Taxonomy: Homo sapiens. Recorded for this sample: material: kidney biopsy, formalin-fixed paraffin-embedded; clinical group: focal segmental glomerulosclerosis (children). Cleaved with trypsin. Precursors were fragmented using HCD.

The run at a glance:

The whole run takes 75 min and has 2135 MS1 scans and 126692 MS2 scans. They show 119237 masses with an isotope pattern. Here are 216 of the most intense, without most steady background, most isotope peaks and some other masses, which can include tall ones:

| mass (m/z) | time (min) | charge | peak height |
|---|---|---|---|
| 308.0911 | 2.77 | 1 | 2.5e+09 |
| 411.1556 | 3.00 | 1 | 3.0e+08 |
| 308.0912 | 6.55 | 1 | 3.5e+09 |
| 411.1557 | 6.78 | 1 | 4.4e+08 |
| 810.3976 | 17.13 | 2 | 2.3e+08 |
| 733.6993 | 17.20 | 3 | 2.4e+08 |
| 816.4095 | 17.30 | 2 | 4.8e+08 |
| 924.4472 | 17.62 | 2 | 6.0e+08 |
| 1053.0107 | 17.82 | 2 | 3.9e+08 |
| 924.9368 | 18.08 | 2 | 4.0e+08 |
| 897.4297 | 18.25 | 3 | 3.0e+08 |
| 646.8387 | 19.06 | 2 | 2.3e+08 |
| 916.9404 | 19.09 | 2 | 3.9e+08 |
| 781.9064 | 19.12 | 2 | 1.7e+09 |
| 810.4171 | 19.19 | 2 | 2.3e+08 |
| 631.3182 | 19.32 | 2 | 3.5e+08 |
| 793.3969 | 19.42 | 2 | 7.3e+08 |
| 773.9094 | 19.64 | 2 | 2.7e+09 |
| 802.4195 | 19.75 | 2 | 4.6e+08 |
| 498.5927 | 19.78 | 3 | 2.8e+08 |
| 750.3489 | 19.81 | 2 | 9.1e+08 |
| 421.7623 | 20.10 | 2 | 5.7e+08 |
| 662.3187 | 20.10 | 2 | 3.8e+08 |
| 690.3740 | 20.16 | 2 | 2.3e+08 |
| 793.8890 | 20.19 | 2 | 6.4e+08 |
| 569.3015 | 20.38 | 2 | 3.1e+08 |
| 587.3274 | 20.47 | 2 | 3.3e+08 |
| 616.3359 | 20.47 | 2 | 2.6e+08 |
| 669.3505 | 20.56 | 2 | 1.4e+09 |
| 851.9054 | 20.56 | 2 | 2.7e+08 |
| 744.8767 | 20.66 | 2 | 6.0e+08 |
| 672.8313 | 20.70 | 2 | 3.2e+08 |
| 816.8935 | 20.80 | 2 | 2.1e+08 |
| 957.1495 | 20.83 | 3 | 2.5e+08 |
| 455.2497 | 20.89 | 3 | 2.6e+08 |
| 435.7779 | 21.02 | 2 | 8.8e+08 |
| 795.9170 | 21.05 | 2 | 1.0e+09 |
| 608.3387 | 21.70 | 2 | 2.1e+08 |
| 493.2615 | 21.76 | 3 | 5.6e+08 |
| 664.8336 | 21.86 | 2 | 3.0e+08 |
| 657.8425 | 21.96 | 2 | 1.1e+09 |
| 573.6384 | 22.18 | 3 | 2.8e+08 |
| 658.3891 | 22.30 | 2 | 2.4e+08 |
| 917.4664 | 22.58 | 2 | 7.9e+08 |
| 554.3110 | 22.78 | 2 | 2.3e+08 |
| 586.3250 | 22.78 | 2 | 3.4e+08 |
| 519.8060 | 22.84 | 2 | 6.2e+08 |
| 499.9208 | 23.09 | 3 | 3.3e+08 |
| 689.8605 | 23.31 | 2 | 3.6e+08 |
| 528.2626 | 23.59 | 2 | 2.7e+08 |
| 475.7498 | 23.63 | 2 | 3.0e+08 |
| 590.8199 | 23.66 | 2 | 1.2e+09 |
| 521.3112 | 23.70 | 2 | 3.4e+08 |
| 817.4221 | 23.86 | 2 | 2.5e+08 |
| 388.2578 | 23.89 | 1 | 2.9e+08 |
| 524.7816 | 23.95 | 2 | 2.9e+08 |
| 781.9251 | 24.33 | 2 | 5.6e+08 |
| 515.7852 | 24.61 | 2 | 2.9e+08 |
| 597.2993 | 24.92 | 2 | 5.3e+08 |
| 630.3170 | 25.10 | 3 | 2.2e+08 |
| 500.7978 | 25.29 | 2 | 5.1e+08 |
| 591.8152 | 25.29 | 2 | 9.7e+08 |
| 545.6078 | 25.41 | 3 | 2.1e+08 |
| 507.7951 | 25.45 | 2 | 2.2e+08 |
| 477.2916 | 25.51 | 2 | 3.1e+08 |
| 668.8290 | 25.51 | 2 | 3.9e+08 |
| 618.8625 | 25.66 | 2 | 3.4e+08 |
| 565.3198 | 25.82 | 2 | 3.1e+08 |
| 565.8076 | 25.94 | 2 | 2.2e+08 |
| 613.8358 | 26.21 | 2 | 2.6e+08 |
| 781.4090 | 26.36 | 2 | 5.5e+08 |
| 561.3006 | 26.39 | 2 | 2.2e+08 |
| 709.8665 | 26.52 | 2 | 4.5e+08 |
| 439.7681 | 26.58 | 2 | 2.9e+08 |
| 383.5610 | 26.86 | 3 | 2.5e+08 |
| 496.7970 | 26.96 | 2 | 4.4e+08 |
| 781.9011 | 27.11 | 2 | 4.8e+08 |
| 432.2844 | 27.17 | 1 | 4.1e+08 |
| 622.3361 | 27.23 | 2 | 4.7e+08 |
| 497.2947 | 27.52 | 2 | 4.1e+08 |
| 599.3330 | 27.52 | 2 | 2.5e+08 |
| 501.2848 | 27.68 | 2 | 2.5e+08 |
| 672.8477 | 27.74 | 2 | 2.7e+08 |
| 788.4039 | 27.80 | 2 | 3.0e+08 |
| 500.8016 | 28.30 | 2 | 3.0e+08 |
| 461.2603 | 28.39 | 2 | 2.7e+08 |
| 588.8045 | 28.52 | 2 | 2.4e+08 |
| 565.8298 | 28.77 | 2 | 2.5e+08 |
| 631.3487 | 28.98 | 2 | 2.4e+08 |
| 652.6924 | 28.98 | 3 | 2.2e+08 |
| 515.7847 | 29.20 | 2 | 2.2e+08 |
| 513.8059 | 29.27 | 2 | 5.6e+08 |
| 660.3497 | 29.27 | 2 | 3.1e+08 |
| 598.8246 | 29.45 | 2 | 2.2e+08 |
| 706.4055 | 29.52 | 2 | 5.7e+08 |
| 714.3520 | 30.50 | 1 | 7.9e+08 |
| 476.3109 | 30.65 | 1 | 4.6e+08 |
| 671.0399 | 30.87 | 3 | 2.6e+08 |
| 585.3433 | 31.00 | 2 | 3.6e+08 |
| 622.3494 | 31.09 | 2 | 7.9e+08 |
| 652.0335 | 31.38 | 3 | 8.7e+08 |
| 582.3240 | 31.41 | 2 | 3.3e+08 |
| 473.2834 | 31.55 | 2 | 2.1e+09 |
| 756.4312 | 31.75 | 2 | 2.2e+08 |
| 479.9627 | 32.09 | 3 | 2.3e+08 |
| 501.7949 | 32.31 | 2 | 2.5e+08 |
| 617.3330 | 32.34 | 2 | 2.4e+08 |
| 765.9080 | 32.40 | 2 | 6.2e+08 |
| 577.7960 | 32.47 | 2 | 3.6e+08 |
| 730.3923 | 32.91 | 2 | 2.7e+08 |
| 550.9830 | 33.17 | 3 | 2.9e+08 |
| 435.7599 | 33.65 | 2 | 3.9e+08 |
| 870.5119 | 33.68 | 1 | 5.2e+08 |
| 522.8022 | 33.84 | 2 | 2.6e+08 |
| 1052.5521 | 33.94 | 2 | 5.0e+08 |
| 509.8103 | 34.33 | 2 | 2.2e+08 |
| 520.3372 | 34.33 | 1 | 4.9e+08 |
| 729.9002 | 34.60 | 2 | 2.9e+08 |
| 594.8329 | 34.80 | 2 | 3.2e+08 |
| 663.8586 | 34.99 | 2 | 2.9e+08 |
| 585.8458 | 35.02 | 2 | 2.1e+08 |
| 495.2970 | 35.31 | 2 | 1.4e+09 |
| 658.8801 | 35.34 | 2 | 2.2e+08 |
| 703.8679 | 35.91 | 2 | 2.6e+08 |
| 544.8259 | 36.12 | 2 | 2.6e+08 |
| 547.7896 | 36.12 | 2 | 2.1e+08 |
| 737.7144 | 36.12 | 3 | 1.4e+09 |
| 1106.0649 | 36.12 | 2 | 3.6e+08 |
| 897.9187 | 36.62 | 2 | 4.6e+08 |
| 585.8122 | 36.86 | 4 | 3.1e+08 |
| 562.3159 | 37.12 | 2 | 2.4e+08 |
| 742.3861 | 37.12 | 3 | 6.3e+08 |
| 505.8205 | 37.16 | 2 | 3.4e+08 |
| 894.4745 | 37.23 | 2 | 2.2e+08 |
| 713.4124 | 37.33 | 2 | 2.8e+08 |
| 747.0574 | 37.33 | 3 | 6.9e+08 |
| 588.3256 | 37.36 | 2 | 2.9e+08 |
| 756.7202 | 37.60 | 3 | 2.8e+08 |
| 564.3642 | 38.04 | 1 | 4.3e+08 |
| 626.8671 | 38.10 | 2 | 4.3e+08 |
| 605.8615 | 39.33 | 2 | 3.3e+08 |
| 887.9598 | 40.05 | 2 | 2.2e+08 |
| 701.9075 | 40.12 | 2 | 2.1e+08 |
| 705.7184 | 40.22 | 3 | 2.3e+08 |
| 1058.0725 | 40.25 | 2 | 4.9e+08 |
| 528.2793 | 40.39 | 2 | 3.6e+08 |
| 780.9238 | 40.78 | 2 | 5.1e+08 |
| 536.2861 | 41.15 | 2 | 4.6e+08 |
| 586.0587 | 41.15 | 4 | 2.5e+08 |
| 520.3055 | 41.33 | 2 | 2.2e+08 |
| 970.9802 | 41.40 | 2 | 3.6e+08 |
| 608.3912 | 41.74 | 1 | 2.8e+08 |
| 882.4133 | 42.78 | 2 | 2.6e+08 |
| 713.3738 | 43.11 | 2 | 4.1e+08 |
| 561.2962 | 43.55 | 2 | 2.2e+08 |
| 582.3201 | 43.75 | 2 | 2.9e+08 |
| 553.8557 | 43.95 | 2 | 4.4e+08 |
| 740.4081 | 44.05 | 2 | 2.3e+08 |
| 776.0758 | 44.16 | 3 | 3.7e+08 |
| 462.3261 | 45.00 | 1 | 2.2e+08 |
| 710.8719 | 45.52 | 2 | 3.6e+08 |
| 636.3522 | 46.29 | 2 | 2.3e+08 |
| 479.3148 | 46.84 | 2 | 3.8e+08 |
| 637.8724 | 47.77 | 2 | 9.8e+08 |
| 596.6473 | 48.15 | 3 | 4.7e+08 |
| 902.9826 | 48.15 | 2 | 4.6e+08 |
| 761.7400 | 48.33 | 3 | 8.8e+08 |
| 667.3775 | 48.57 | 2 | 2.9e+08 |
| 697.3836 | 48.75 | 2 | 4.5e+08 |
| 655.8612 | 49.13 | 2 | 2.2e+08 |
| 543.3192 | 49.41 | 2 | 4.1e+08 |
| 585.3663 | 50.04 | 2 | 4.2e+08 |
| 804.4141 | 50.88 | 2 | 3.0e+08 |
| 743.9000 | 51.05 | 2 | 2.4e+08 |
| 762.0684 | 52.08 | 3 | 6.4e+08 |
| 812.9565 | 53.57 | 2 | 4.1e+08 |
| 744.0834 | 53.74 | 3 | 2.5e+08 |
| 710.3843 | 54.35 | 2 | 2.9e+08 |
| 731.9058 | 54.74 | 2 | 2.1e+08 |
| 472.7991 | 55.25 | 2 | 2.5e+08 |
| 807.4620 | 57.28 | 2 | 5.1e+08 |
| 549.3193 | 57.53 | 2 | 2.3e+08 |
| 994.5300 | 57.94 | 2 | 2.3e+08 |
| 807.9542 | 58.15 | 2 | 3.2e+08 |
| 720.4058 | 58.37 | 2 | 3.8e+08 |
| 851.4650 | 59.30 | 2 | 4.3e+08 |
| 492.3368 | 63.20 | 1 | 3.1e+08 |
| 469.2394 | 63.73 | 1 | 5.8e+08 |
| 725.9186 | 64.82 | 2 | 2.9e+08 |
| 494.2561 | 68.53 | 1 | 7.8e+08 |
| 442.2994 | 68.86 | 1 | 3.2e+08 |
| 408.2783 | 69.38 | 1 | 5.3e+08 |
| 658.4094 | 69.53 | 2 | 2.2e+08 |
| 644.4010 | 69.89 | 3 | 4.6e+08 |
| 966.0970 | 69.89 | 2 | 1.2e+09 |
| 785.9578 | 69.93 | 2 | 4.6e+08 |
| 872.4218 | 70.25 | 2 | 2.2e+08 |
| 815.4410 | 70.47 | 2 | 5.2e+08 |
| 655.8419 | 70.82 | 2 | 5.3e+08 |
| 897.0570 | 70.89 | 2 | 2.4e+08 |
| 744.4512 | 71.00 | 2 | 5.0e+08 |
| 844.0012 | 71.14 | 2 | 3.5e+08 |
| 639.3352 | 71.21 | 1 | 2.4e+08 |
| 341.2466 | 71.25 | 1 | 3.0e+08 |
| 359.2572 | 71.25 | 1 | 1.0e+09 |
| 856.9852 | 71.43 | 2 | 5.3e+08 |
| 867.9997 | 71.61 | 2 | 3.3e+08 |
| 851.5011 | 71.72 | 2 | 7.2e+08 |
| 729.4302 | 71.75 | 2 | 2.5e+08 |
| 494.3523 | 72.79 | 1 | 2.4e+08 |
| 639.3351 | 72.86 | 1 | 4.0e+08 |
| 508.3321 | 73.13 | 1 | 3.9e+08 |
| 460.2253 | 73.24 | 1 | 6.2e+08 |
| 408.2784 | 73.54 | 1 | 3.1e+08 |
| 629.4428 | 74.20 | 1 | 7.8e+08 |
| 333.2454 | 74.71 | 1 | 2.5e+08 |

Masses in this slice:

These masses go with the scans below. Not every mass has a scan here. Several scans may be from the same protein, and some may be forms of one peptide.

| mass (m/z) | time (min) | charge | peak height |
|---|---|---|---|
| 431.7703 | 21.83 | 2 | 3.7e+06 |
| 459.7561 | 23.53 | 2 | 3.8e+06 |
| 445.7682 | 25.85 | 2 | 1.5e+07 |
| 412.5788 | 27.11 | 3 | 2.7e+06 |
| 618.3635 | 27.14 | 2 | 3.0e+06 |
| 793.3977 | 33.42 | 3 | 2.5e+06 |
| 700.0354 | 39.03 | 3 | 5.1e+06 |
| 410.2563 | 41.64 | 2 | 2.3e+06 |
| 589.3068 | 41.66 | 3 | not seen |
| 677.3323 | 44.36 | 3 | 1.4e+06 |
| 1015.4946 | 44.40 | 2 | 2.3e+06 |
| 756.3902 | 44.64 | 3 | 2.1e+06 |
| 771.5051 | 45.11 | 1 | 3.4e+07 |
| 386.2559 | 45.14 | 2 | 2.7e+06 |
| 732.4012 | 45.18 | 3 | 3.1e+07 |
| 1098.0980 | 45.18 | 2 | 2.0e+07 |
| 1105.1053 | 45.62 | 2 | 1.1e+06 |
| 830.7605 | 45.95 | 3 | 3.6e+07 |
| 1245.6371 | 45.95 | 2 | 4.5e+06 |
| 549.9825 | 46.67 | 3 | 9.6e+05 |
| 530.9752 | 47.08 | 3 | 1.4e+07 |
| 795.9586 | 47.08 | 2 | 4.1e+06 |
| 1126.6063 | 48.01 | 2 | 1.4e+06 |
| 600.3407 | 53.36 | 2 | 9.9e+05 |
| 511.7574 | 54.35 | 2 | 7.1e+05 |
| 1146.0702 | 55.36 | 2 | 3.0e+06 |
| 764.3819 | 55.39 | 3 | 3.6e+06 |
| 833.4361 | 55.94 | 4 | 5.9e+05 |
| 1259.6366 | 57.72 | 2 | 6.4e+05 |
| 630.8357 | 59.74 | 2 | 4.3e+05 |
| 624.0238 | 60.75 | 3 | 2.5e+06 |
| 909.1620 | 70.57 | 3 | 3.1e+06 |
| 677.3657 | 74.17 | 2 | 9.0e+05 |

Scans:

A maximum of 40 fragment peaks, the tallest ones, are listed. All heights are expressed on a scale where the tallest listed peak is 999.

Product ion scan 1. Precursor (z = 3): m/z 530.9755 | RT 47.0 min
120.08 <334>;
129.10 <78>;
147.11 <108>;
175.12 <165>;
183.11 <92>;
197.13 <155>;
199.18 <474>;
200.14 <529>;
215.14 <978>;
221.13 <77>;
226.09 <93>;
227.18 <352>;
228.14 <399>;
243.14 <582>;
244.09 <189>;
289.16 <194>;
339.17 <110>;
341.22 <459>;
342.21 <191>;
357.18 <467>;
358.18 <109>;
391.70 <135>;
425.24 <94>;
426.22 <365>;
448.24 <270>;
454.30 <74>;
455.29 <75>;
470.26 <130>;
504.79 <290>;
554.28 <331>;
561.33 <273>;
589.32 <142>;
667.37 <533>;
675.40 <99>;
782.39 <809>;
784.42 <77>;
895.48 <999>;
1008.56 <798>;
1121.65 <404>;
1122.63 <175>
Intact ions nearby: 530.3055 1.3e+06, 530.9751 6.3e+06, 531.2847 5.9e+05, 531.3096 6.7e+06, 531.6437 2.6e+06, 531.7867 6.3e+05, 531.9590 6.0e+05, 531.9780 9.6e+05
Assigned peaks: 175.12 = y1, 289.16 = y2, 426.22 = y3, 554.28 = y4, 667.37 = y5, 782.39 = y6, 391.70 = y6 2+, 895.48 = y7, 448.24 = y7 2+, 1008.56 = y8, 504.79 = y8 2+, 1121.65 = y9, 561.33 = y9 2+, 243.14 = b2, 357.18 = b3, 470.26 = b4, 339.17 = b3-H2O, 215.14 = a2, 199.18 = int LL-CO, 200.14 = int NL-CO, 226.09 = int EN-H2O, 227.18 = int LL, 228.14 = int NL, 244.09 = int EN, 341.22 = int NLL
Best candidate: LENLLLLDLQHNR [99%]

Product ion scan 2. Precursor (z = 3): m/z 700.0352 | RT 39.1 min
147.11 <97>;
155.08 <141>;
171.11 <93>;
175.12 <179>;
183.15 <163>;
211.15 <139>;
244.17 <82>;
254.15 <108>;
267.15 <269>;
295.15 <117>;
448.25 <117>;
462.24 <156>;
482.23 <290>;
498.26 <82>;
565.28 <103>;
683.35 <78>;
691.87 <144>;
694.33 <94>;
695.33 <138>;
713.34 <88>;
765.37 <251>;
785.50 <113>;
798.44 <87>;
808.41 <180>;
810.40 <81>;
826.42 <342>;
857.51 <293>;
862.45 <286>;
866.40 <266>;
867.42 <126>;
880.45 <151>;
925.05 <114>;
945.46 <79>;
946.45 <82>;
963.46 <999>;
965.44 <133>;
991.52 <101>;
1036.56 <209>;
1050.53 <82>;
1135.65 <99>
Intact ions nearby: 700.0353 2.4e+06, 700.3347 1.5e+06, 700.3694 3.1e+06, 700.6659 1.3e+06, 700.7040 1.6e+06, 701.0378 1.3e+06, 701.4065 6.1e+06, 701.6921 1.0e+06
Assigned peaks: 175.12 = y1, 565.28 = y4, 694.33 = y5, 765.37 = y6, 866.40 = y7, 963.46 = y8, 482.23 = y8 2+, 498.26 = b4, 713.34 = b7, 826.42 = b8, 462.24 = b9 2+, 1036.56 = b10, 1135.65 = b11, 945.46 = y8-H2O, 946.45 = y8-NH3, 695.33 = b7-H2O, 808.41 = b8-H2O, 183.15 = int IP-CO, 211.15 = int IP
Best candidate: [+27.9949]-FGKHGGTIPIVPTAEFQDR [50%]; FGK[+27.9949]HGGTIPIVPTAEFQDR [35%]; another sequence or form [15%]
The site of the modification is ambiguous.

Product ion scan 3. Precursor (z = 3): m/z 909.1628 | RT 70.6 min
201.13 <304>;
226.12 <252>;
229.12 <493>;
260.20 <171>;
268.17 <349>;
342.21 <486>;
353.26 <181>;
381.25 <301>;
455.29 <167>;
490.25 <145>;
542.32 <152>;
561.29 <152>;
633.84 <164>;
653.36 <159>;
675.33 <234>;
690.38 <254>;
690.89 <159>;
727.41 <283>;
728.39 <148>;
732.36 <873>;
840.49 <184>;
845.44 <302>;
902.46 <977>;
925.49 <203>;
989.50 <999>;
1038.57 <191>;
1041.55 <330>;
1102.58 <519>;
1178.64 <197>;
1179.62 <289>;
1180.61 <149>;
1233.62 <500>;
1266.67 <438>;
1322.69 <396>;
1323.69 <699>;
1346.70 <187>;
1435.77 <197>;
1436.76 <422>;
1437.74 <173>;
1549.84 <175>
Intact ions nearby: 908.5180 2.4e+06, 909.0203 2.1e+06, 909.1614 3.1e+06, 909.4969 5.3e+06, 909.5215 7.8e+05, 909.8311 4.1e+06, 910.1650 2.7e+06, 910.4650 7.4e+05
Assigned peaks: 260.20 = y2, 490.25 = y4, 561.29 = y5, 675.33 = y6, 732.36 = y7, 845.44 = y8, 902.46 = y9, 989.50 = y10, 1102.58 = y11, 1233.62 = y12, 1346.70 = y13, 229.12 = b2, 342.21 = b3, 455.29 = b4, 542.32 = b5, 727.41 = b8, 840.49 = b9, 1041.55 = b11, 1266.67 = b13, 201.13 = a2, 226.12 = int PQ
Best candidate: EVILSGGAINSPQLLMLSGIGNADDLK [98%]

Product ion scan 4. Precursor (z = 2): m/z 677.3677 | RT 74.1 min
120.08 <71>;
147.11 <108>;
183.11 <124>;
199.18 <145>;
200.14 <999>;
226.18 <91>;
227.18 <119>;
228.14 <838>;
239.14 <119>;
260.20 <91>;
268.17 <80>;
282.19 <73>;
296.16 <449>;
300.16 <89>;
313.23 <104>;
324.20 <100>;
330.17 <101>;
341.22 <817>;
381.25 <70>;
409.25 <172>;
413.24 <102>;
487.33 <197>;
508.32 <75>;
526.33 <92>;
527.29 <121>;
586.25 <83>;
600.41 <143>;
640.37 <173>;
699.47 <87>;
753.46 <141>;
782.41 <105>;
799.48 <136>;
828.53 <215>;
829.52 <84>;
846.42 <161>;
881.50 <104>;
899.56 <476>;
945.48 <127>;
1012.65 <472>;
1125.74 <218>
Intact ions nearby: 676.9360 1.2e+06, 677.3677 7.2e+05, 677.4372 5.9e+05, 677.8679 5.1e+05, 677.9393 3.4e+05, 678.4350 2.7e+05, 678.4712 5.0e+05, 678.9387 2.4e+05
Assigned peaks: 147.11 = y1, 586.25 = y4, 846.42 = y6, 945.48 = y7, 239.14 = b2, 296.16 = b3, 409.25 = b4, 508.32 = b5, 782.41 = y6-CH4SO, 268.17 = a3, 381.25 = a4, 120.08 = F immonium
Best candidate: [+27.9949]-LPGLVFLYM[+15.9949]EK [90%]

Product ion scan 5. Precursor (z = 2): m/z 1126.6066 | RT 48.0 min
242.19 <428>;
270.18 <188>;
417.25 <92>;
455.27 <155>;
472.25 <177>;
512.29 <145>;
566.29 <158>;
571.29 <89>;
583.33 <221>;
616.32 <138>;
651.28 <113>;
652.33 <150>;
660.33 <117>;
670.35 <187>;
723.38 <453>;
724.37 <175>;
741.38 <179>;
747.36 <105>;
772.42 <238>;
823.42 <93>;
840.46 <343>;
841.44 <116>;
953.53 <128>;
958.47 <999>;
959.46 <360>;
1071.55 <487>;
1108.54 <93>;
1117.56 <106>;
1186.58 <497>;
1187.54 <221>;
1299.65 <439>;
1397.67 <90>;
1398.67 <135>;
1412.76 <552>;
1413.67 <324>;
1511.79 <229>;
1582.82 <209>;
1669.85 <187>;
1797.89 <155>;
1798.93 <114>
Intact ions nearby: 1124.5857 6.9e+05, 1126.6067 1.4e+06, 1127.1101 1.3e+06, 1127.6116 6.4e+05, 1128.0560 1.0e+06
Assigned peaks: 417.25 = y4, 660.33 = y7, 747.36 = y8, 958.47 = y10, 1071.55 = y11, 1186.58 = y12, 1299.65 = y13, 1412.76 = y14, 1511.79 = y15, 1582.82 = y16, 1669.85 = y17, 270.18 = b2, 455.27 = b4, 512.29 = b5, 583.33 = b6, 670.35 = b7, 741.38 = b8, 840.46 = b9, 953.53 = b10, 566.29 = b6-NH3, 652.33 = b7-H2O, 723.38 = b8-H2O, 724.37 = b8-NH3, 823.42 = b9-NH3, 242.19 = a2
Best candidate: [+57.0215]-LVGQGASAVLLDLPNSGGEAQAK [70%]; another sequence or form [30%]

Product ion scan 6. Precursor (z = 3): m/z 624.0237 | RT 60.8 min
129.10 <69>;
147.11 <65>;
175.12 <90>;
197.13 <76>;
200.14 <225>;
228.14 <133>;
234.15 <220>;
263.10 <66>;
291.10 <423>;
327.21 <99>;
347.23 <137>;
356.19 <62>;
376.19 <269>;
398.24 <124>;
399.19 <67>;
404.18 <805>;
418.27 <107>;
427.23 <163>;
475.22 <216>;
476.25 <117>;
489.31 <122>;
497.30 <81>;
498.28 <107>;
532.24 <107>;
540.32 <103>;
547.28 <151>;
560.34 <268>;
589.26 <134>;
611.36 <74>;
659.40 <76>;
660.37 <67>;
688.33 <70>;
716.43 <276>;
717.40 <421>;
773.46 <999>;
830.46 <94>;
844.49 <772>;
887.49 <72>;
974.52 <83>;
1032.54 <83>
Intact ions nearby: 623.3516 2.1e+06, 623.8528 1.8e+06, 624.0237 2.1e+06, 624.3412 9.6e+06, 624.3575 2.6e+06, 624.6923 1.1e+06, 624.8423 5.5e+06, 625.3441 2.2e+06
Assigned peaks: 175.12 = y1, 476.25 = y4, 547.28 = y5, 660.37 = y6, 717.40 = y7, 830.46 = y8, 887.49 = y9, 974.52 = y10, 228.14 = b2, 327.21 = b3, 398.24 = b4, 497.30 = b5, 200.14 = a2
Best candidate: [+57.0215]-GLVAVITGGASGLGLATAER [70%]; another sequence or form [30%]

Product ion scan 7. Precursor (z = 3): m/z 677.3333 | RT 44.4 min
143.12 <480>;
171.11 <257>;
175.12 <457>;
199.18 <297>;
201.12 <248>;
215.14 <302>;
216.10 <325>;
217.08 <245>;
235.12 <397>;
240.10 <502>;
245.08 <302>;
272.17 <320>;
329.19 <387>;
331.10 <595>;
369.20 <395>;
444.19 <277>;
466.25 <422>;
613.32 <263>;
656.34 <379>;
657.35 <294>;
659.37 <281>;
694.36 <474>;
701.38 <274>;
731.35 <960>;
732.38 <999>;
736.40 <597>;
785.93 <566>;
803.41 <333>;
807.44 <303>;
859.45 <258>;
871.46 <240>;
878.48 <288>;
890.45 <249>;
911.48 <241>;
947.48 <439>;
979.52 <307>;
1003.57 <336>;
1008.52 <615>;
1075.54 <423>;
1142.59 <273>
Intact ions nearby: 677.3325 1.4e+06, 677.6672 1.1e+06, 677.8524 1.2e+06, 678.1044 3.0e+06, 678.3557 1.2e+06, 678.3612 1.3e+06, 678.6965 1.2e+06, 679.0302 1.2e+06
Assigned peaks: 175.12 = y1, 732.38 = y7, 803.41 = y8, 890.45 = y9, 947.48 = y10, 1075.54 = y12, 245.08 = b2, 217.08 = a2, 216.10 = int AGS
Best candidate: DEYSYVVVGAGSAGC[+57.0215]VLAGR [90%]

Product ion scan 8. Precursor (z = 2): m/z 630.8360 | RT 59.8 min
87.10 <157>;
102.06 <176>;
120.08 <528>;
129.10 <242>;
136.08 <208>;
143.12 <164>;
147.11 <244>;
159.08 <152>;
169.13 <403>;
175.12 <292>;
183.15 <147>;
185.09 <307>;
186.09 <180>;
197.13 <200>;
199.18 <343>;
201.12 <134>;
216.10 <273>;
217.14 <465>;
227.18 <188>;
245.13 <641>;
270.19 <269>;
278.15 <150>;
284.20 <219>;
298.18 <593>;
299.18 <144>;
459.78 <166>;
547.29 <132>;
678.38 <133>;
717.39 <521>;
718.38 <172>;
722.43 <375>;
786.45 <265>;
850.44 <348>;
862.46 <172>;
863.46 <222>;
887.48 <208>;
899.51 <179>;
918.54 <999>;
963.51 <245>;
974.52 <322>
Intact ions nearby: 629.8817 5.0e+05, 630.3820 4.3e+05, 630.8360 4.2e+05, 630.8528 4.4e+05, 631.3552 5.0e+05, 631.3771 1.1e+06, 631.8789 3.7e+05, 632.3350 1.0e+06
Assigned peaks: 175.12 = y1, 547.29 = y5, 717.39 = y7, 974.52 = y10, 159.08 = b2, 216.10 = b3, 102.06 = E immonium
Best candidate: TGGASGLGLATAER [99%]

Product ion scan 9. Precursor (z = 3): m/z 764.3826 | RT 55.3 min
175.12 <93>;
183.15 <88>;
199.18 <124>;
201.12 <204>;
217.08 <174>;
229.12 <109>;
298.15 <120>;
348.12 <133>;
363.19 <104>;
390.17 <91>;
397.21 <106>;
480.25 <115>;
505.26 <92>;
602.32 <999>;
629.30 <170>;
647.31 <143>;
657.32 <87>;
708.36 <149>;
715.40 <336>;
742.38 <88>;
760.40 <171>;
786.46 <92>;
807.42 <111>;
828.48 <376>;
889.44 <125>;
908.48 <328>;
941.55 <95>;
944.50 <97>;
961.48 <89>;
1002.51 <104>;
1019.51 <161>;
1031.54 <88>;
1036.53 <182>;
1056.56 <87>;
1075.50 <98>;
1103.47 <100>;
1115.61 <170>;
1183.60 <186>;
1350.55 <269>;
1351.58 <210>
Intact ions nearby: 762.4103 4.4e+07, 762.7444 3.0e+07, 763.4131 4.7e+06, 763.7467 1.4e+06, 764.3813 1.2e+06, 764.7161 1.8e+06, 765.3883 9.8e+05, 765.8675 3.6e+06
Assigned peaks: 363.19 = y3, 505.26 = y5, 602.32 = y6, 715.40 = y7, 828.48 = y8, 390.17 = b3, 647.31 = b6, 760.40 = b7, 889.44 = b8, 1075.50 = b10, 1350.55 = b12, 657.32 = y12-H2O 2+, 629.30 = b6-H2O, 742.38 = b7-H2O, 201.12 = int SI, 217.08 = int SE, 229.12 = int DI
Best candidate: PYEGSILEADC[+57.0215]DILIPAASEK [99%]

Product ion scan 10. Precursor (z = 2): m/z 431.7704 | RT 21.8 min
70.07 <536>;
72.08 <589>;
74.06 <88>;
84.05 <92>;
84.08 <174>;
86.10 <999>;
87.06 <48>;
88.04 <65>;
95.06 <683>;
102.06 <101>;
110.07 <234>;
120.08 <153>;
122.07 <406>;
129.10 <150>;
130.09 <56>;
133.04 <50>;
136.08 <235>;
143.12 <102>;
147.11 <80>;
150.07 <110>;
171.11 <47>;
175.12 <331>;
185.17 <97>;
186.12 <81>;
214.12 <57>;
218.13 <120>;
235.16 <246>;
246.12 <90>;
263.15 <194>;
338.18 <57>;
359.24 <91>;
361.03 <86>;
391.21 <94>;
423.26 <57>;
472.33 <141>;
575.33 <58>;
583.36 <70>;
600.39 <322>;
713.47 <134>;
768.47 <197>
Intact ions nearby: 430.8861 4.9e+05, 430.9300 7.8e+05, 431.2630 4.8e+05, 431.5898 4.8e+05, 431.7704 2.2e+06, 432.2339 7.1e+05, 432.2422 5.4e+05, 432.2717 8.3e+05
Assigned peaks: 175.12 = y1, 359.24 = y3, 472.33 = y4, 391.21 = b3, 575.33 = b5, 86.10 = L/I immonium, 120.08 = F immonium
Best candidate: SRFLALR [95%]

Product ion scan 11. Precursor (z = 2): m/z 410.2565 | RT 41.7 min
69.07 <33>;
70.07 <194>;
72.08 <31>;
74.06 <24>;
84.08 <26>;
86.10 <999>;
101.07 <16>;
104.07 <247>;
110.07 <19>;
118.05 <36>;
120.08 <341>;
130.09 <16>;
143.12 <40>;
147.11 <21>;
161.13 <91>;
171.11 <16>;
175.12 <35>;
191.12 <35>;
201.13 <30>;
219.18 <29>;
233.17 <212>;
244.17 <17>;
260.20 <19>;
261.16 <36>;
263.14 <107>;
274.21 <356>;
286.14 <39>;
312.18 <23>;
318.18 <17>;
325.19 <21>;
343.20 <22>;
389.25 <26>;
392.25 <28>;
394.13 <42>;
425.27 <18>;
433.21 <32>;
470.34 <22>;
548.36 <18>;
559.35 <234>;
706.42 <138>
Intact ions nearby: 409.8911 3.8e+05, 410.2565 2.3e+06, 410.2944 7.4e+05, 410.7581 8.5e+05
Assigned peaks: nothing assigned
Best candidate: no reliable match

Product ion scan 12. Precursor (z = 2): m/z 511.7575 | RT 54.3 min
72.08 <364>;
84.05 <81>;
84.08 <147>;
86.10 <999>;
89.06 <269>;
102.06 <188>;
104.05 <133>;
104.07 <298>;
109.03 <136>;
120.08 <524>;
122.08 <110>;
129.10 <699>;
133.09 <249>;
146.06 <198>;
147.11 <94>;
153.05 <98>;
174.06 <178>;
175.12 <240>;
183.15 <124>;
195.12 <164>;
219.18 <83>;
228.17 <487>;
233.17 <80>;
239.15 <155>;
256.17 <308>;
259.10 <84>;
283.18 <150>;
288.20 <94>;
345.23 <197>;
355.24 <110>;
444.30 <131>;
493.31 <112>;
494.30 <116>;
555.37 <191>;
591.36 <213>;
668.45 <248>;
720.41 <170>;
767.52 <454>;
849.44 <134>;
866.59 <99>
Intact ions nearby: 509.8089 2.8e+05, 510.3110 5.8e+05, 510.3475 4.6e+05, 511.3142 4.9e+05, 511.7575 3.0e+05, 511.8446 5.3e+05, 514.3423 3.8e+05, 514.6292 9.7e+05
Assigned peaks: 175.12 = y1, 288.20 = y2, 345.23 = y3, 444.30 = y4, 591.36 = y5, 720.41 = y6, 849.44 = y7, 174.06 = b1, 146.06 = a1, 72.08 = V immonium, 84.05 = E-H2O immonium, 86.10 = L/I immonium, 102.06 = E immonium, 104.05 = M immonium, 120.08 = F immonium
Best candidate: [+42.0106]-MEEFVGLR [99%]

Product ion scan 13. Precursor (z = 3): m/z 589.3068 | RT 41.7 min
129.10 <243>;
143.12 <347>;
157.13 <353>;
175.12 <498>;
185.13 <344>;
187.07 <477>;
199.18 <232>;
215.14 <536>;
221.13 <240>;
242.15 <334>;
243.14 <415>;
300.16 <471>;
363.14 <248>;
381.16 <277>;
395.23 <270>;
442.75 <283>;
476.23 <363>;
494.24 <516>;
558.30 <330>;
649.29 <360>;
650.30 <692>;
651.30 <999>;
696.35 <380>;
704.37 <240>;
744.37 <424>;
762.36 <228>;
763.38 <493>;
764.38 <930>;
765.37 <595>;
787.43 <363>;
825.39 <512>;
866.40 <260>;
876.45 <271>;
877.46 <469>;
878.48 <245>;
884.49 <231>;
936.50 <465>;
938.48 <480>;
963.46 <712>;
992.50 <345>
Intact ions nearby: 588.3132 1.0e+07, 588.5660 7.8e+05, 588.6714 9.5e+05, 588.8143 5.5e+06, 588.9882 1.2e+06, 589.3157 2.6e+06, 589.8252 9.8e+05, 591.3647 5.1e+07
Assigned peaks: 175.12 = y1, 765.37 = y6, 866.40 = y7, 963.46 = y8, 381.16 = b4, 494.24 = b5, 704.37 = b7, 363.14 = b4-H2O, 476.23 = b5-H2O
Best candidate: [+27.9949]-HGGTIPIVPTAEFQDR [40%]; another sequence or form [60%]

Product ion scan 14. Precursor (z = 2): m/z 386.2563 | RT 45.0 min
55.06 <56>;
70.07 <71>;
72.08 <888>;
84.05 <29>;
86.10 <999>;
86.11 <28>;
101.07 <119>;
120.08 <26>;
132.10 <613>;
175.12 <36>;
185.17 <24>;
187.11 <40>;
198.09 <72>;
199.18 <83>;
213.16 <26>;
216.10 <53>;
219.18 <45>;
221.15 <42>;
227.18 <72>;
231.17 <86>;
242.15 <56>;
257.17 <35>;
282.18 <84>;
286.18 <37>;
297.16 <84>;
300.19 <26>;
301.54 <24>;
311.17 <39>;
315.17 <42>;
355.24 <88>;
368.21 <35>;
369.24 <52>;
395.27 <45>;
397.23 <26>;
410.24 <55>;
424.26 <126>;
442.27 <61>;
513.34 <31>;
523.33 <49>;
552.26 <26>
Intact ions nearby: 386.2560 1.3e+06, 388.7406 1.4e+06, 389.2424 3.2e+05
Assigned peaks: 132.10 = y1, 231.17 = y2, 227.18 = b2, 355.24 = b3, 442.27 = b4, 213.16 = y2-H2O, 424.26 = b4-H2O, 523.33 = b5-H2O, 199.18 = a2, 187.11 = int SV, 198.09 = int QS-H2O, 216.10 = int QS, 242.15 = int LQ, 286.18 = int SVV, 297.16 = int QSV-H2O, 315.17 = int QSV, 72.08 = V immonium, 84.05 = Q-NH3 immonium, 86.10 = L/I immonium, 101.07 = Q immonium
Best candidate: LLQSVVI [98%]

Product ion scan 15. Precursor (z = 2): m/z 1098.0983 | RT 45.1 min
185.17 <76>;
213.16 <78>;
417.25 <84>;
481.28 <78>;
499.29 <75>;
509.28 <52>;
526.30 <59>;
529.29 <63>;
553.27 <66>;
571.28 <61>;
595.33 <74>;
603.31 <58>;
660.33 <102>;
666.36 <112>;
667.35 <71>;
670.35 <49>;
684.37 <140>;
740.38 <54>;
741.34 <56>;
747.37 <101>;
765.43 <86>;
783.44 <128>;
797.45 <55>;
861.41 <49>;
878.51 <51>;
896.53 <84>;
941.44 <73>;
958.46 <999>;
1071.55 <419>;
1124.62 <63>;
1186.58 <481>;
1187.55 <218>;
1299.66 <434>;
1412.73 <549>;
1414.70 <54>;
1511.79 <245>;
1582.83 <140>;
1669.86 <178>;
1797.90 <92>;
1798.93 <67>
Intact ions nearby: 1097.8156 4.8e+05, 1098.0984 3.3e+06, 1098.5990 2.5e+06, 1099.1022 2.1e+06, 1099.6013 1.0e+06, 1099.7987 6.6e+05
Assigned peaks: 417.25 = y4, 603.31 = y6, 660.33 = y7, 747.37 = y8, 861.41 = y9, 958.46 = y10, 1071.55 = y11, 1186.58 = y12, 1299.66 = y13, 1412.73 = y14, 1511.79 = y15, 1582.83 = y16, 1669.86 = y17, 1797.90 = y19, 213.16 = b2, 526.30 = b6, 684.37 = b8, 783.44 = b9, 896.53 = b10, 1124.62 = b12, 941.44 = y10-NH3, 509.28 = b6-NH3, 595.33 = b7-H2O, 666.36 = b8-H2O, 667.35 = b8-NH3, 765.43 = b9-H2O, 878.51 = b10-H2O, 185.17 = a2
Best candidate: LVGQGASAVLLDLPNSGGEAQAK [99%]

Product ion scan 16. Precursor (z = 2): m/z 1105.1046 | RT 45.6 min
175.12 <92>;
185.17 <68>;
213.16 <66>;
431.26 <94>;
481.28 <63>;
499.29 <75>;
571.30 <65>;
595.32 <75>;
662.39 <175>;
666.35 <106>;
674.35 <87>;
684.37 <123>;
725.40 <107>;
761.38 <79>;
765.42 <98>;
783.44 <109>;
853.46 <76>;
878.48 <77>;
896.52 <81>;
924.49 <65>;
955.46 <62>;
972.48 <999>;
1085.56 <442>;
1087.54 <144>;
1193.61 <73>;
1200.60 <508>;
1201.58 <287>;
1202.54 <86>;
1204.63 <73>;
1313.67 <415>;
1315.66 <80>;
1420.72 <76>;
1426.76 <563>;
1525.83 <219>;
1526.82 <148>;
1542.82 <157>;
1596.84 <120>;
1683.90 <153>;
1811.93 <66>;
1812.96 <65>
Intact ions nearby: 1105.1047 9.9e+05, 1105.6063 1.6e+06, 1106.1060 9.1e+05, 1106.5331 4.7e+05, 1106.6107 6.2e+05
Compared with scan 15, this peptide measures about 14.01 Da heavier. Recurring here: scan 15's b2, b8, b9 and b10. Shifted by that mass: scan 15's y4 to 431.26, y7 to 674.35, y8 to 761.38, y10 to 972.48, y11 to 1085.56.
Assigned peaks: 431.26 = y4, 674.35 = y7, 761.38 = y8, 972.48 = y10, 1085.56 = y11, 1200.60 = y12, 1313.67 = y13, 1426.76 = y14, 1525.83 = y15, 1596.84 = y16, 1683.90 = y17, 213.16 = b2, 684.37 = b8, 783.44 = b9, 896.52 = b10, 955.46 = y10-NH3, 595.32 = b7-H2O, 666.35 = b8-H2O, 765.42 = b9-H2O, 185.17 = a2
Best candidate: LVGQGASAVLLDLPNSGGEAQAK[+14.0157] [65%]; LVGQGASAVLLDLPNSGGE[+14.0157]AQAK [10%]; another sequence or form [25%]
The site of the modification is ambiguous.

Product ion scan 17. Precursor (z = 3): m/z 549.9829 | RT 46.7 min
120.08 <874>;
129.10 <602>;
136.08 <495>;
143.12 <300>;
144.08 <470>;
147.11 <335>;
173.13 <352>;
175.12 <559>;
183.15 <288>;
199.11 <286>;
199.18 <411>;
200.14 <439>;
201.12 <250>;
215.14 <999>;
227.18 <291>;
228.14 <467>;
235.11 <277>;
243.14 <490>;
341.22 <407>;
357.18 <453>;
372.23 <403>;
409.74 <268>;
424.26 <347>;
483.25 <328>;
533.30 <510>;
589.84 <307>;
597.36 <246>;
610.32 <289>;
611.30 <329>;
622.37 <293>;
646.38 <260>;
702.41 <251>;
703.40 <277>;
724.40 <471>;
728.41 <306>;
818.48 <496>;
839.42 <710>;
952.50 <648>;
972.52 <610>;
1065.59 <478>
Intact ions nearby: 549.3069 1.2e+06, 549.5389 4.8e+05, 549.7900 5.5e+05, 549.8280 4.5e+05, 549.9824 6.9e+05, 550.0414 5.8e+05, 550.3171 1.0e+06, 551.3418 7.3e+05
Compared with scan 1, this peptide measures about 57.02 Da heavier. Recurring here: that scan's b2, b3 and y1. Moved by the same mass: scan 1's y3 to 483.25, y4 to 611.30, y5 to 724.40, y6 to 839.42, y7 to 952.50.
Assigned peaks: 175.12 = y1, 483.25 = y3, 611.30 = y4, 724.40 = y5, 839.42 = y6, 952.50 = y7, 1065.59 = y8, 533.30 = y8 2+, 589.84 = y9 2+, 646.38 = y10 2+, 703.40 = y11 2+, 243.14 = b2, 357.18 = b3, 728.41 = b12-H2O 2+, 215.14 = a2, 199.18 = int LL-CO, 227.18 = int LL, 228.14 = int NL, 341.22 = int NLL
Best candidate: LENLLLLDLQH[+57.0215]NR [75%]; another sequence or form [25%]

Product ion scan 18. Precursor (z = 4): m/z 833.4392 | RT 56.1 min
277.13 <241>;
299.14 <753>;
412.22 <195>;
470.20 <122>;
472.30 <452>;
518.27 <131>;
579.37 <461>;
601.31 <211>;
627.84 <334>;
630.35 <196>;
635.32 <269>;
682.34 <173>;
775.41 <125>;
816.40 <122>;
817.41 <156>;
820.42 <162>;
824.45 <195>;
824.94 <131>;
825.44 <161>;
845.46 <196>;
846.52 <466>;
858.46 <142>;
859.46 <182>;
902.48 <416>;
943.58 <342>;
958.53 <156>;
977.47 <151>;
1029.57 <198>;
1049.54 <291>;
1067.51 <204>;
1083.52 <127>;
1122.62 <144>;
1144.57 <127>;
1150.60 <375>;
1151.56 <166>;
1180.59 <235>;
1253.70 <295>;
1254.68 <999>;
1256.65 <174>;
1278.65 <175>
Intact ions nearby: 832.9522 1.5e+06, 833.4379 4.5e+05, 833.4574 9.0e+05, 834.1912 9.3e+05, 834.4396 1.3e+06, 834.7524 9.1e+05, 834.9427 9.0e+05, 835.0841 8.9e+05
Assigned peaks: 579.37 = y5, 846.52 = y8, 943.58 = y9, 472.30 = y9 2+, 1049.54 = y19-NH3 2+
Best candidate: VQEDEAPPRPPLPELYSPEDQPPAVPPLPR [60%]; another sequence or form [40%]

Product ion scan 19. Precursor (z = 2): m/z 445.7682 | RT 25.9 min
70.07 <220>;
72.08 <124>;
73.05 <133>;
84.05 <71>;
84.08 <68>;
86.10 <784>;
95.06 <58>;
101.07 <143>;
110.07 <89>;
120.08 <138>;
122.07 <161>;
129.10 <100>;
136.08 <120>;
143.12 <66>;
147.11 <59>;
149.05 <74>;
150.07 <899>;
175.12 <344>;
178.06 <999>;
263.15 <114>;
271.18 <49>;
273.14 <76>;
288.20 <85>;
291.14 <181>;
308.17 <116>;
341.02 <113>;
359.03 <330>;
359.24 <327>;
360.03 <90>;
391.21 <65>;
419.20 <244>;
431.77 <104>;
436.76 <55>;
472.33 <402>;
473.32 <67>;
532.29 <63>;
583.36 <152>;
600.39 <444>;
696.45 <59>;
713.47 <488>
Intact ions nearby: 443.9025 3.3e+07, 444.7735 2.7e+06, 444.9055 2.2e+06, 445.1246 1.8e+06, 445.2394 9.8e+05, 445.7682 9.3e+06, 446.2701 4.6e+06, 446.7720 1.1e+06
Relative to scan 10, this peptide measures about 28.00 Da heavier. The peaks in common include scan 10's y1, y3 and y4. Shifted by that mass: that scan's b3 to 419.20.
Assigned peaks: 175.12 = y1, 288.20 = y2, 359.24 = y3, 472.33 = y4, 419.20 = b3, 532.29 = b4, 271.18 = y2-NH3, 391.21 = a3, 436.76 = precursor-H2O 2+, 86.10 = L/I immonium, 120.08 = F immonium
Best candidate: [+27.9949]-SRFLALR [85%]; another sequence or form [15%]

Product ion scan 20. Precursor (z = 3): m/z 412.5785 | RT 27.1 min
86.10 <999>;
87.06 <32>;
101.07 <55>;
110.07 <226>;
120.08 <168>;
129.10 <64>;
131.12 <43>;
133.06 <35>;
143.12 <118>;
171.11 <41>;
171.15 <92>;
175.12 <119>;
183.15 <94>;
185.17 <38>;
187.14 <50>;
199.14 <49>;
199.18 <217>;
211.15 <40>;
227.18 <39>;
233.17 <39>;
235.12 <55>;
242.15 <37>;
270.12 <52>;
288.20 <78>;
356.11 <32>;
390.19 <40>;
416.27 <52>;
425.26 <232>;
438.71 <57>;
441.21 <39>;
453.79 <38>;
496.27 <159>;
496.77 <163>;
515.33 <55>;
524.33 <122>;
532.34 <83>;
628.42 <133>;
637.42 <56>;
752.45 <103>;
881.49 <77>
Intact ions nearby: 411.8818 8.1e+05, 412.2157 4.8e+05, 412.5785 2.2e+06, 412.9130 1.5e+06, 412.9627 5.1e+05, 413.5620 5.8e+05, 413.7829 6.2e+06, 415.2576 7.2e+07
Assigned peaks: 175.12 = y1, 288.20 = y2, 425.26 = y3, 524.33 = y4, 637.42 = y5, 752.45 = y6, 881.49 = y7, 227.18 = b2, 496.27 = y8-H2O 2+, 496.77 = y8-NH3 2+, 199.18 = a2, 242.15 = int LQ, 86.10 = L/I immonium, 101.07 = Q immonium, 110.07 = H immonium
Best candidate: LLQEDLVHIR [99%]

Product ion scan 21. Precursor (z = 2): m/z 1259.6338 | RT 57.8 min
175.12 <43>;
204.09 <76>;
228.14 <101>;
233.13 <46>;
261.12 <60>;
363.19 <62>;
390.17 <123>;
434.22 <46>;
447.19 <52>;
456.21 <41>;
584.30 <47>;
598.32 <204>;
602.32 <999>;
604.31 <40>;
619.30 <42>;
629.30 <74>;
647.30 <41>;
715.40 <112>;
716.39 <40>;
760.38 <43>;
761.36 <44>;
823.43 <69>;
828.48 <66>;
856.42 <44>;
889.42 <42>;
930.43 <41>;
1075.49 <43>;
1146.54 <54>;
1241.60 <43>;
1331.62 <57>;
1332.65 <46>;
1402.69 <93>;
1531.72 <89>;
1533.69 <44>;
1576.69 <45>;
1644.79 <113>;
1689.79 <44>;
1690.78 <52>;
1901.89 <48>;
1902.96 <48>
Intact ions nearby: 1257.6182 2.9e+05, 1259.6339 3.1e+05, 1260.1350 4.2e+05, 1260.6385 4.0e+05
Assigned peaks: 363.19 = y3, 434.22 = y4, 602.32 = y6, 715.40 = y7, 828.48 = y8, 1402.69 = y13, 1531.72 = y14, 1644.79 = y15, 228.14 = b2, 761.36 = b7, 1690.78 = b15, 584.30 = y6-H2O, 856.42 = b8-H2O, 233.13 = int PY-CO, 261.12 = int PY, 390.17 = int PYE, 456.21 = int PAASE, 647.30 = int PYEGSI
Best candidate: [+27.9949]-AKPYEGSILEADC[+57.0215]DILIPAASEK [20%]; AK[+27.9949]PYEGSILEADC[+57.0215]DILIPAASEK [15%]; another sequence or form [65%]
The site of the modification is ambiguous.

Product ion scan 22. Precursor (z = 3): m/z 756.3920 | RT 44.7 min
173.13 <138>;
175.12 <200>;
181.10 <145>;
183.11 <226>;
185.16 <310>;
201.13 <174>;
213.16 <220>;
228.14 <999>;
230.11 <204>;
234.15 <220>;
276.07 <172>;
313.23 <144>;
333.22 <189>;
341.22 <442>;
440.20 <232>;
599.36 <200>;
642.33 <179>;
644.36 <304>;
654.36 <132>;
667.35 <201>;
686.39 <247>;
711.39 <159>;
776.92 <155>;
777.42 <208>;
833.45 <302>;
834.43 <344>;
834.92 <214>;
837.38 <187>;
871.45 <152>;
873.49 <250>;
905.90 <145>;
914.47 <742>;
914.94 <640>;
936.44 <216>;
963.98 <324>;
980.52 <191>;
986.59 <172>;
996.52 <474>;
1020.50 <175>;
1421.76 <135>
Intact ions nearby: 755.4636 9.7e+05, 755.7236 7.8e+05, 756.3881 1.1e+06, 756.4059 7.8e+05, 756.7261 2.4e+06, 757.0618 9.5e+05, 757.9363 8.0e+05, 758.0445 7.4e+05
Assigned peaks: 234.15 = y2, 333.22 = y3, 644.36 = y6, 873.49 = y8, 986.59 = y9, 1421.76 = y13, 711.39 = y13 2+, 776.92 = y14 2+, 834.43 = y15 2+, 963.98 = y17 2+, 1020.50 = y18 2+, 228.14 = b3, 341.22 = b4, 313.23 = a4, 777.42 = y14 2+ isotope
Best candidate: GAVLVC[+57.0215]DMSSNFLSK[+14.0157]PVDVSK [85%]; another sequence or form [15%]

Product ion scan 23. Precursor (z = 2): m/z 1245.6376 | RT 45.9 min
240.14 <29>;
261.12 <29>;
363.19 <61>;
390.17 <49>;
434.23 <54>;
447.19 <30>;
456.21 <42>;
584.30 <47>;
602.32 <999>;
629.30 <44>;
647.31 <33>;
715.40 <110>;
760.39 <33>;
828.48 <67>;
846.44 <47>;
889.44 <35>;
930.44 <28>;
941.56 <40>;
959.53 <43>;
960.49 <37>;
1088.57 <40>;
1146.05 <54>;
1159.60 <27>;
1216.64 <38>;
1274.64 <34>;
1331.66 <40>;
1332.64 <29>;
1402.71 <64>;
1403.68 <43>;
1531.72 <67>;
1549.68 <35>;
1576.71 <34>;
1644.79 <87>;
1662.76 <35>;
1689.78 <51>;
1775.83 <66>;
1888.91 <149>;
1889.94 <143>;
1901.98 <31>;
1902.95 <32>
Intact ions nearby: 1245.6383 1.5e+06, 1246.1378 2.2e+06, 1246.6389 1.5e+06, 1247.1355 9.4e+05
Against scan 9, the neutral mass is about 199.13 Da heavier. Shared peaks include that scan's y3, y6, y7 and y8. Moved by the same mass: that scan's b6 to 846.44 (b8 here), b7 to 959.53 (b9 here), b8 to 1088.57 (b10 here), b10 to 1274.64 (b12 here), b12 to 1549.68 (b14 here).
Assigned peaks: 363.19 = y3, 434.23 = y4, 602.32 = y6, 715.40 = y7, 828.48 = y8, 941.56 = y9, 1216.64 = y11, 1331.66 = y12, 1402.71 = y13, 1531.72 = y14, 1644.79 = y15, 1901.98 = y18, 1146.05 = y21 2+, 846.44 = b8, 959.53 = b9, 1088.57 = b10, 1159.60 = b11, 1274.64 = b12, 1549.68 = b14, 1662.76 = b15, 1775.83 = b16, 1888.91 = b17, 584.30 = y6-H2O, 629.30 = b6-NH3, 240.14 = int PAA, 261.12 = int PY, 390.17 = int PYE, 447.19 = int PYEG, 456.21 = int PAASE, 647.31 = int PYEGSI
Best candidate: AKPYEGSILEADC[+57.0215]DILIPAASEK [99%]

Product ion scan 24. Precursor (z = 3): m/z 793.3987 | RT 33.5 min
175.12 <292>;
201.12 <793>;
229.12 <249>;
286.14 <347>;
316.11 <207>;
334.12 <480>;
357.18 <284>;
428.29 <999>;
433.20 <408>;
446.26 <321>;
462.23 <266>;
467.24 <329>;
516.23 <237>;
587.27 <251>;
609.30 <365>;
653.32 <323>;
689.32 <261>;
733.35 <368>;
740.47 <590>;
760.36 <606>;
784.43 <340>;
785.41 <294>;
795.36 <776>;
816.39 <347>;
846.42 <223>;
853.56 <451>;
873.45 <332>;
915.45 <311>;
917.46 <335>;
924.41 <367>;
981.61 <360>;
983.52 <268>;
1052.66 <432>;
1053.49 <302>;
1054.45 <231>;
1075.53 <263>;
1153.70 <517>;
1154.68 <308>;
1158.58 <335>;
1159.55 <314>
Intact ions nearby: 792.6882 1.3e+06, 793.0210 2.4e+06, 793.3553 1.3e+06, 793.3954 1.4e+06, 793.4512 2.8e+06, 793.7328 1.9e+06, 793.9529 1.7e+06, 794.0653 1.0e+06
Assigned peaks: nothing assigned
Best candidate: unidentified

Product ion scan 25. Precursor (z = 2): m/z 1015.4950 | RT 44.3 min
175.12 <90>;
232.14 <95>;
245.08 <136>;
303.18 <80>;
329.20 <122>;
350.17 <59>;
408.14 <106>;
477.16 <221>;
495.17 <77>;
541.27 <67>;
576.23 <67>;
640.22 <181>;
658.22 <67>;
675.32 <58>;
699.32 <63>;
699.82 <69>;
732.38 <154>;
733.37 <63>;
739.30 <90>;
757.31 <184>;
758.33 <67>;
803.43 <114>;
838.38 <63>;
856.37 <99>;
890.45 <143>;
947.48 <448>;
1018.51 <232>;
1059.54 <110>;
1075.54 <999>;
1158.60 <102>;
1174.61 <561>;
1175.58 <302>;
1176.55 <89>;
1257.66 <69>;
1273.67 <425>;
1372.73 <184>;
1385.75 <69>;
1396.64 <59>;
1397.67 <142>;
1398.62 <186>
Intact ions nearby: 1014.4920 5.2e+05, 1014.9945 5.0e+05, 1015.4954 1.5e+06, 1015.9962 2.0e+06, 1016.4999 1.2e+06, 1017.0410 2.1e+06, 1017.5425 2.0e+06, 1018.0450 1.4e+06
The same neutral mass as scan 7, at another charge and at about the same time. Shared peaks include scan 7's b2, y1, y7, y8, y9, y10 and y12.
Assigned peaks: 175.12 = y1, 232.14 = y2, 303.18 = y3, 732.38 = y7, 803.43 = y8, 890.45 = y9, 947.48 = y10, 1018.51 = y11, 1075.54 = y12, 1174.61 = y13, 1273.67 = y14, 1372.73 = y15, 245.08 = b2, 408.14 = b3, 495.17 = b4, 658.22 = b5, 757.31 = b6, 856.37 = b7, 477.16 = b4-H2O, 640.22 = b5-H2O, 739.30 = b6-H2O, 838.38 = b7-H2O, 350.17 = int SYV
Best candidate: DEYSYVVVGAGSAGC[+57.0215]VLAGR [99%]

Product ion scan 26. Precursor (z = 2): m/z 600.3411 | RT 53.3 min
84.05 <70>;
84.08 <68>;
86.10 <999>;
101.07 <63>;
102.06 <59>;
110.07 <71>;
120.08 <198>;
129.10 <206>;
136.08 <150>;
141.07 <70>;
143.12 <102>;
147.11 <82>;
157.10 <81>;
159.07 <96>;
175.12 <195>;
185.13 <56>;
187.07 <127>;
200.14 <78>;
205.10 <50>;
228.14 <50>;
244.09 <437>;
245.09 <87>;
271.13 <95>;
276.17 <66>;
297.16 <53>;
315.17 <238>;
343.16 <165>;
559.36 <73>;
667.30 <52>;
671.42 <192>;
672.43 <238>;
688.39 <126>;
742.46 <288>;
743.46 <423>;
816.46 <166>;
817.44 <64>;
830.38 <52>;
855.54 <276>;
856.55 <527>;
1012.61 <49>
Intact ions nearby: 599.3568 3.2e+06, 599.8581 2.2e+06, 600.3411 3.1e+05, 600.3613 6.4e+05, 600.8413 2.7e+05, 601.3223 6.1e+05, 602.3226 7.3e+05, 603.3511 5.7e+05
Assigned peaks: 147.11 = y1, 816.46 = y7, 129.10 = y1-H2O, 84.05 = E-H2O immonium, 84.08 = K-NH3 immonium, 86.10 = L/I immonium, 102.06 = E immonium
Best candidate: VLGNPKSDELK [35%]; another sequence or form [65%]
Likely co-fragmented peptide: DAGVIAGLNVLR (2+), giving 175.12 = y1, 187.07 = b2, 244.09 = b3, 343.16 = b4, 671.42 = y6, 855.54 = y8

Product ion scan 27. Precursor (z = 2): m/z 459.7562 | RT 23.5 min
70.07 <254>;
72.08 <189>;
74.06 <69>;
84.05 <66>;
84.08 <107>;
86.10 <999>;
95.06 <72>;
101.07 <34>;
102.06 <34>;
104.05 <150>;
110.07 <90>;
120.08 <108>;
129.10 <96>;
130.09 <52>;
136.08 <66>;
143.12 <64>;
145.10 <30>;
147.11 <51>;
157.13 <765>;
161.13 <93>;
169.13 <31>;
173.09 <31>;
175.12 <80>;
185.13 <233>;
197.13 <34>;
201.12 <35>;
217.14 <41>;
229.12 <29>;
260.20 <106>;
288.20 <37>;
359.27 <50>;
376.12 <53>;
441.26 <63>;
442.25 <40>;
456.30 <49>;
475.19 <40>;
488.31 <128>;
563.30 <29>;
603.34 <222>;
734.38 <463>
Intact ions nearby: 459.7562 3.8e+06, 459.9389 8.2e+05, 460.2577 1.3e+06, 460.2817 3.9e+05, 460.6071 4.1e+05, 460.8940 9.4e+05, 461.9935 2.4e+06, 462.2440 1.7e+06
Assigned peaks: 147.11 = y1, 359.27 = y3, 488.31 = y4, 603.34 = y5, 734.38 = y6, 185.13 = b2, 129.10 = y1-H2O, 130.09 = y1-NH3, 157.13 = a2, 376.12 = int MDE, 72.08 = V immonium, 84.05 = E-H2O immonium, 84.08 = K-NH3 immonium, 86.10 = L/I immonium, 102.06 = E immonium, 104.05 = M immonium
Best candidate: ALMDEIVK [98%]

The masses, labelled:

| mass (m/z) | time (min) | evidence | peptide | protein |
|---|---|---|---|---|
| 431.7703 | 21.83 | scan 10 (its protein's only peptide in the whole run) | SRFLALR | MYCL (or a close relative) (rests on one peptide) |
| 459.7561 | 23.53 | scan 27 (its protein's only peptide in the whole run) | ALMDEIVK | PGK2 (rests on one peptide) |
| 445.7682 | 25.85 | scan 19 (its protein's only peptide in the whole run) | [+27.9949]-SRFLALR | MYCL (or a close relative) (rests on one peptide) |
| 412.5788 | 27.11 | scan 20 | LLQEDLVHIR | PLEKHA7 |
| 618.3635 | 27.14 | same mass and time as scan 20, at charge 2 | LLQEDLVHIR | PLEKHA7 |
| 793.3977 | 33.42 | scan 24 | unlabelled | - |
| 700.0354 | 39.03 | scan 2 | [+27.9949]-FGKHGGTIPIVPTAEFQDR (site uncertain) | GLUD1 |
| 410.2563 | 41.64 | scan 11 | unlabelled | - |
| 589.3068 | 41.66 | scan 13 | [+27.9949]-HGGTIPIVPTAEFQDR (only a guess) | GLUD1, if the peptide is right |
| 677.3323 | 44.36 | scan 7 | DEYSYVVVGAGSAGC[+57.0215]VLAGR | CHDH |
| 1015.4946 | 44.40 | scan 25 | DEYSYVVVGAGSAGC[+57.0215]VLAGR | CHDH |
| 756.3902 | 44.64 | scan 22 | GAVLVC[+57.0215]DMSSNFLSK[+14.0157]PVDVSK | PSAT1 |
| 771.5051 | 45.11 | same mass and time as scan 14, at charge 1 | LLQSVVI | PRELP |
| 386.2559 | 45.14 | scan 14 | LLQSVVI | PRELP |
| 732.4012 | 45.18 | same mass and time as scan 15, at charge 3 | LVGQGASAVLLDLPNSGGEAQAK | HSD17B10 |
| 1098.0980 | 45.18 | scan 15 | LVGQGASAVLLDLPNSGGEAQAK | HSD17B10 |
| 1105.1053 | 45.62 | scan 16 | LVGQGASAVLLDLPNSGGEAQAK[+14.0157] (uncertain) | HSD17B10, if the peptide is right |
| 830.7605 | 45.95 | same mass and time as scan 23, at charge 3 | AKPYEGSILEADC[+57.0215]DILIPAASEK | GLUD1 |
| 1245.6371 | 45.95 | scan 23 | AKPYEGSILEADC[+57.0215]DILIPAASEK | GLUD1 |
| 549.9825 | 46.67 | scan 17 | LENLLLLDLQH[+57.0215]NR (uncertain) | PRELP, if the peptide is right |
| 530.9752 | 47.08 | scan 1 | LENLLLLDLQHNR | PRELP |
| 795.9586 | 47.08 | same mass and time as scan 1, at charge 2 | LENLLLLDLQHNR | PRELP |
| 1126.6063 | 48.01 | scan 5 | [+57.0215]-LVGQGASAVLLDLPNSGGEAQAK (uncertain) | HSD17B10, if the peptide is right |
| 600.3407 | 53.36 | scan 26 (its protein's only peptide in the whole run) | VLGNPKSDELK (only a guess) | MYL6B, if the peptide is right (rests on one peptide) |
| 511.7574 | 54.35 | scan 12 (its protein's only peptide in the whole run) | [+42.0106]-MEEFVGLR | CLCNKB (rests on one peptide) |
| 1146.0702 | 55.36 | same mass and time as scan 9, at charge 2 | PYEGSILEADC[+57.0215]DILIPAASEK | GLUD1 |
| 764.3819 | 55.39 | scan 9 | PYEGSILEADC[+57.0215]DILIPAASEK | GLUD1 |
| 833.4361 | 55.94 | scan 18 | VQEDEAPPRPPLPELYSPEDQPPAVPPLPR (uncertain) | a variant or close relative of PLEKHA7, if the peptide is right |
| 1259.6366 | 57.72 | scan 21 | [+27.9949]-AKPYEGSILEADC[+57.0215]DILIPAASEK (only a guess) | GLUD1, if the peptide is right |
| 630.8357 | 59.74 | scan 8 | TGGASGLGLATAER | HSD17B10 |
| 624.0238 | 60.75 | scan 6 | [+57.0215]-GLVAVITGGASGLGLATAER (uncertain) | HSD17B10, if the peptide is right |
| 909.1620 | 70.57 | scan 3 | EVILSGGAINSPQLLMLSGIGNADDLK | CHDH |
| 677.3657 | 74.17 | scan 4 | [+27.9949]-LPGLVFLYM[+15.9949]EK | PRELP |

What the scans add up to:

- Scans 1, 4 and 14: 3 peptides of Prolargin (PRELP, P51888). These scans cover residues 149-159, 194-206 and 376-382 of its 382 residues. Scan 17 may belong here too.
- Scans 2, 9 and 23: 3 peptides of Glutamate dehydrogenase 1, mitochondrial (GLUD1, P00367). These scans cover residues 364-386 and 478-496 of its 558 residues. Scans 13 and 21 may belong here too.
- Scans 3, 7 and 25: 2 peptides of Choline dehydrogenase, mitochondrial (CHDH, Q8NE62). These scans cover residues 39-58 and 291-317 of its 594 residues.
- Scans 8 and 15: 2 peptides of 3-hydroxyacyl-CoA dehydrogenase type-2 (HSD17B10, Q99714). These scans cover residues 16-52 of its 261 residues. Scans 5, 6 and 16 may belong here too.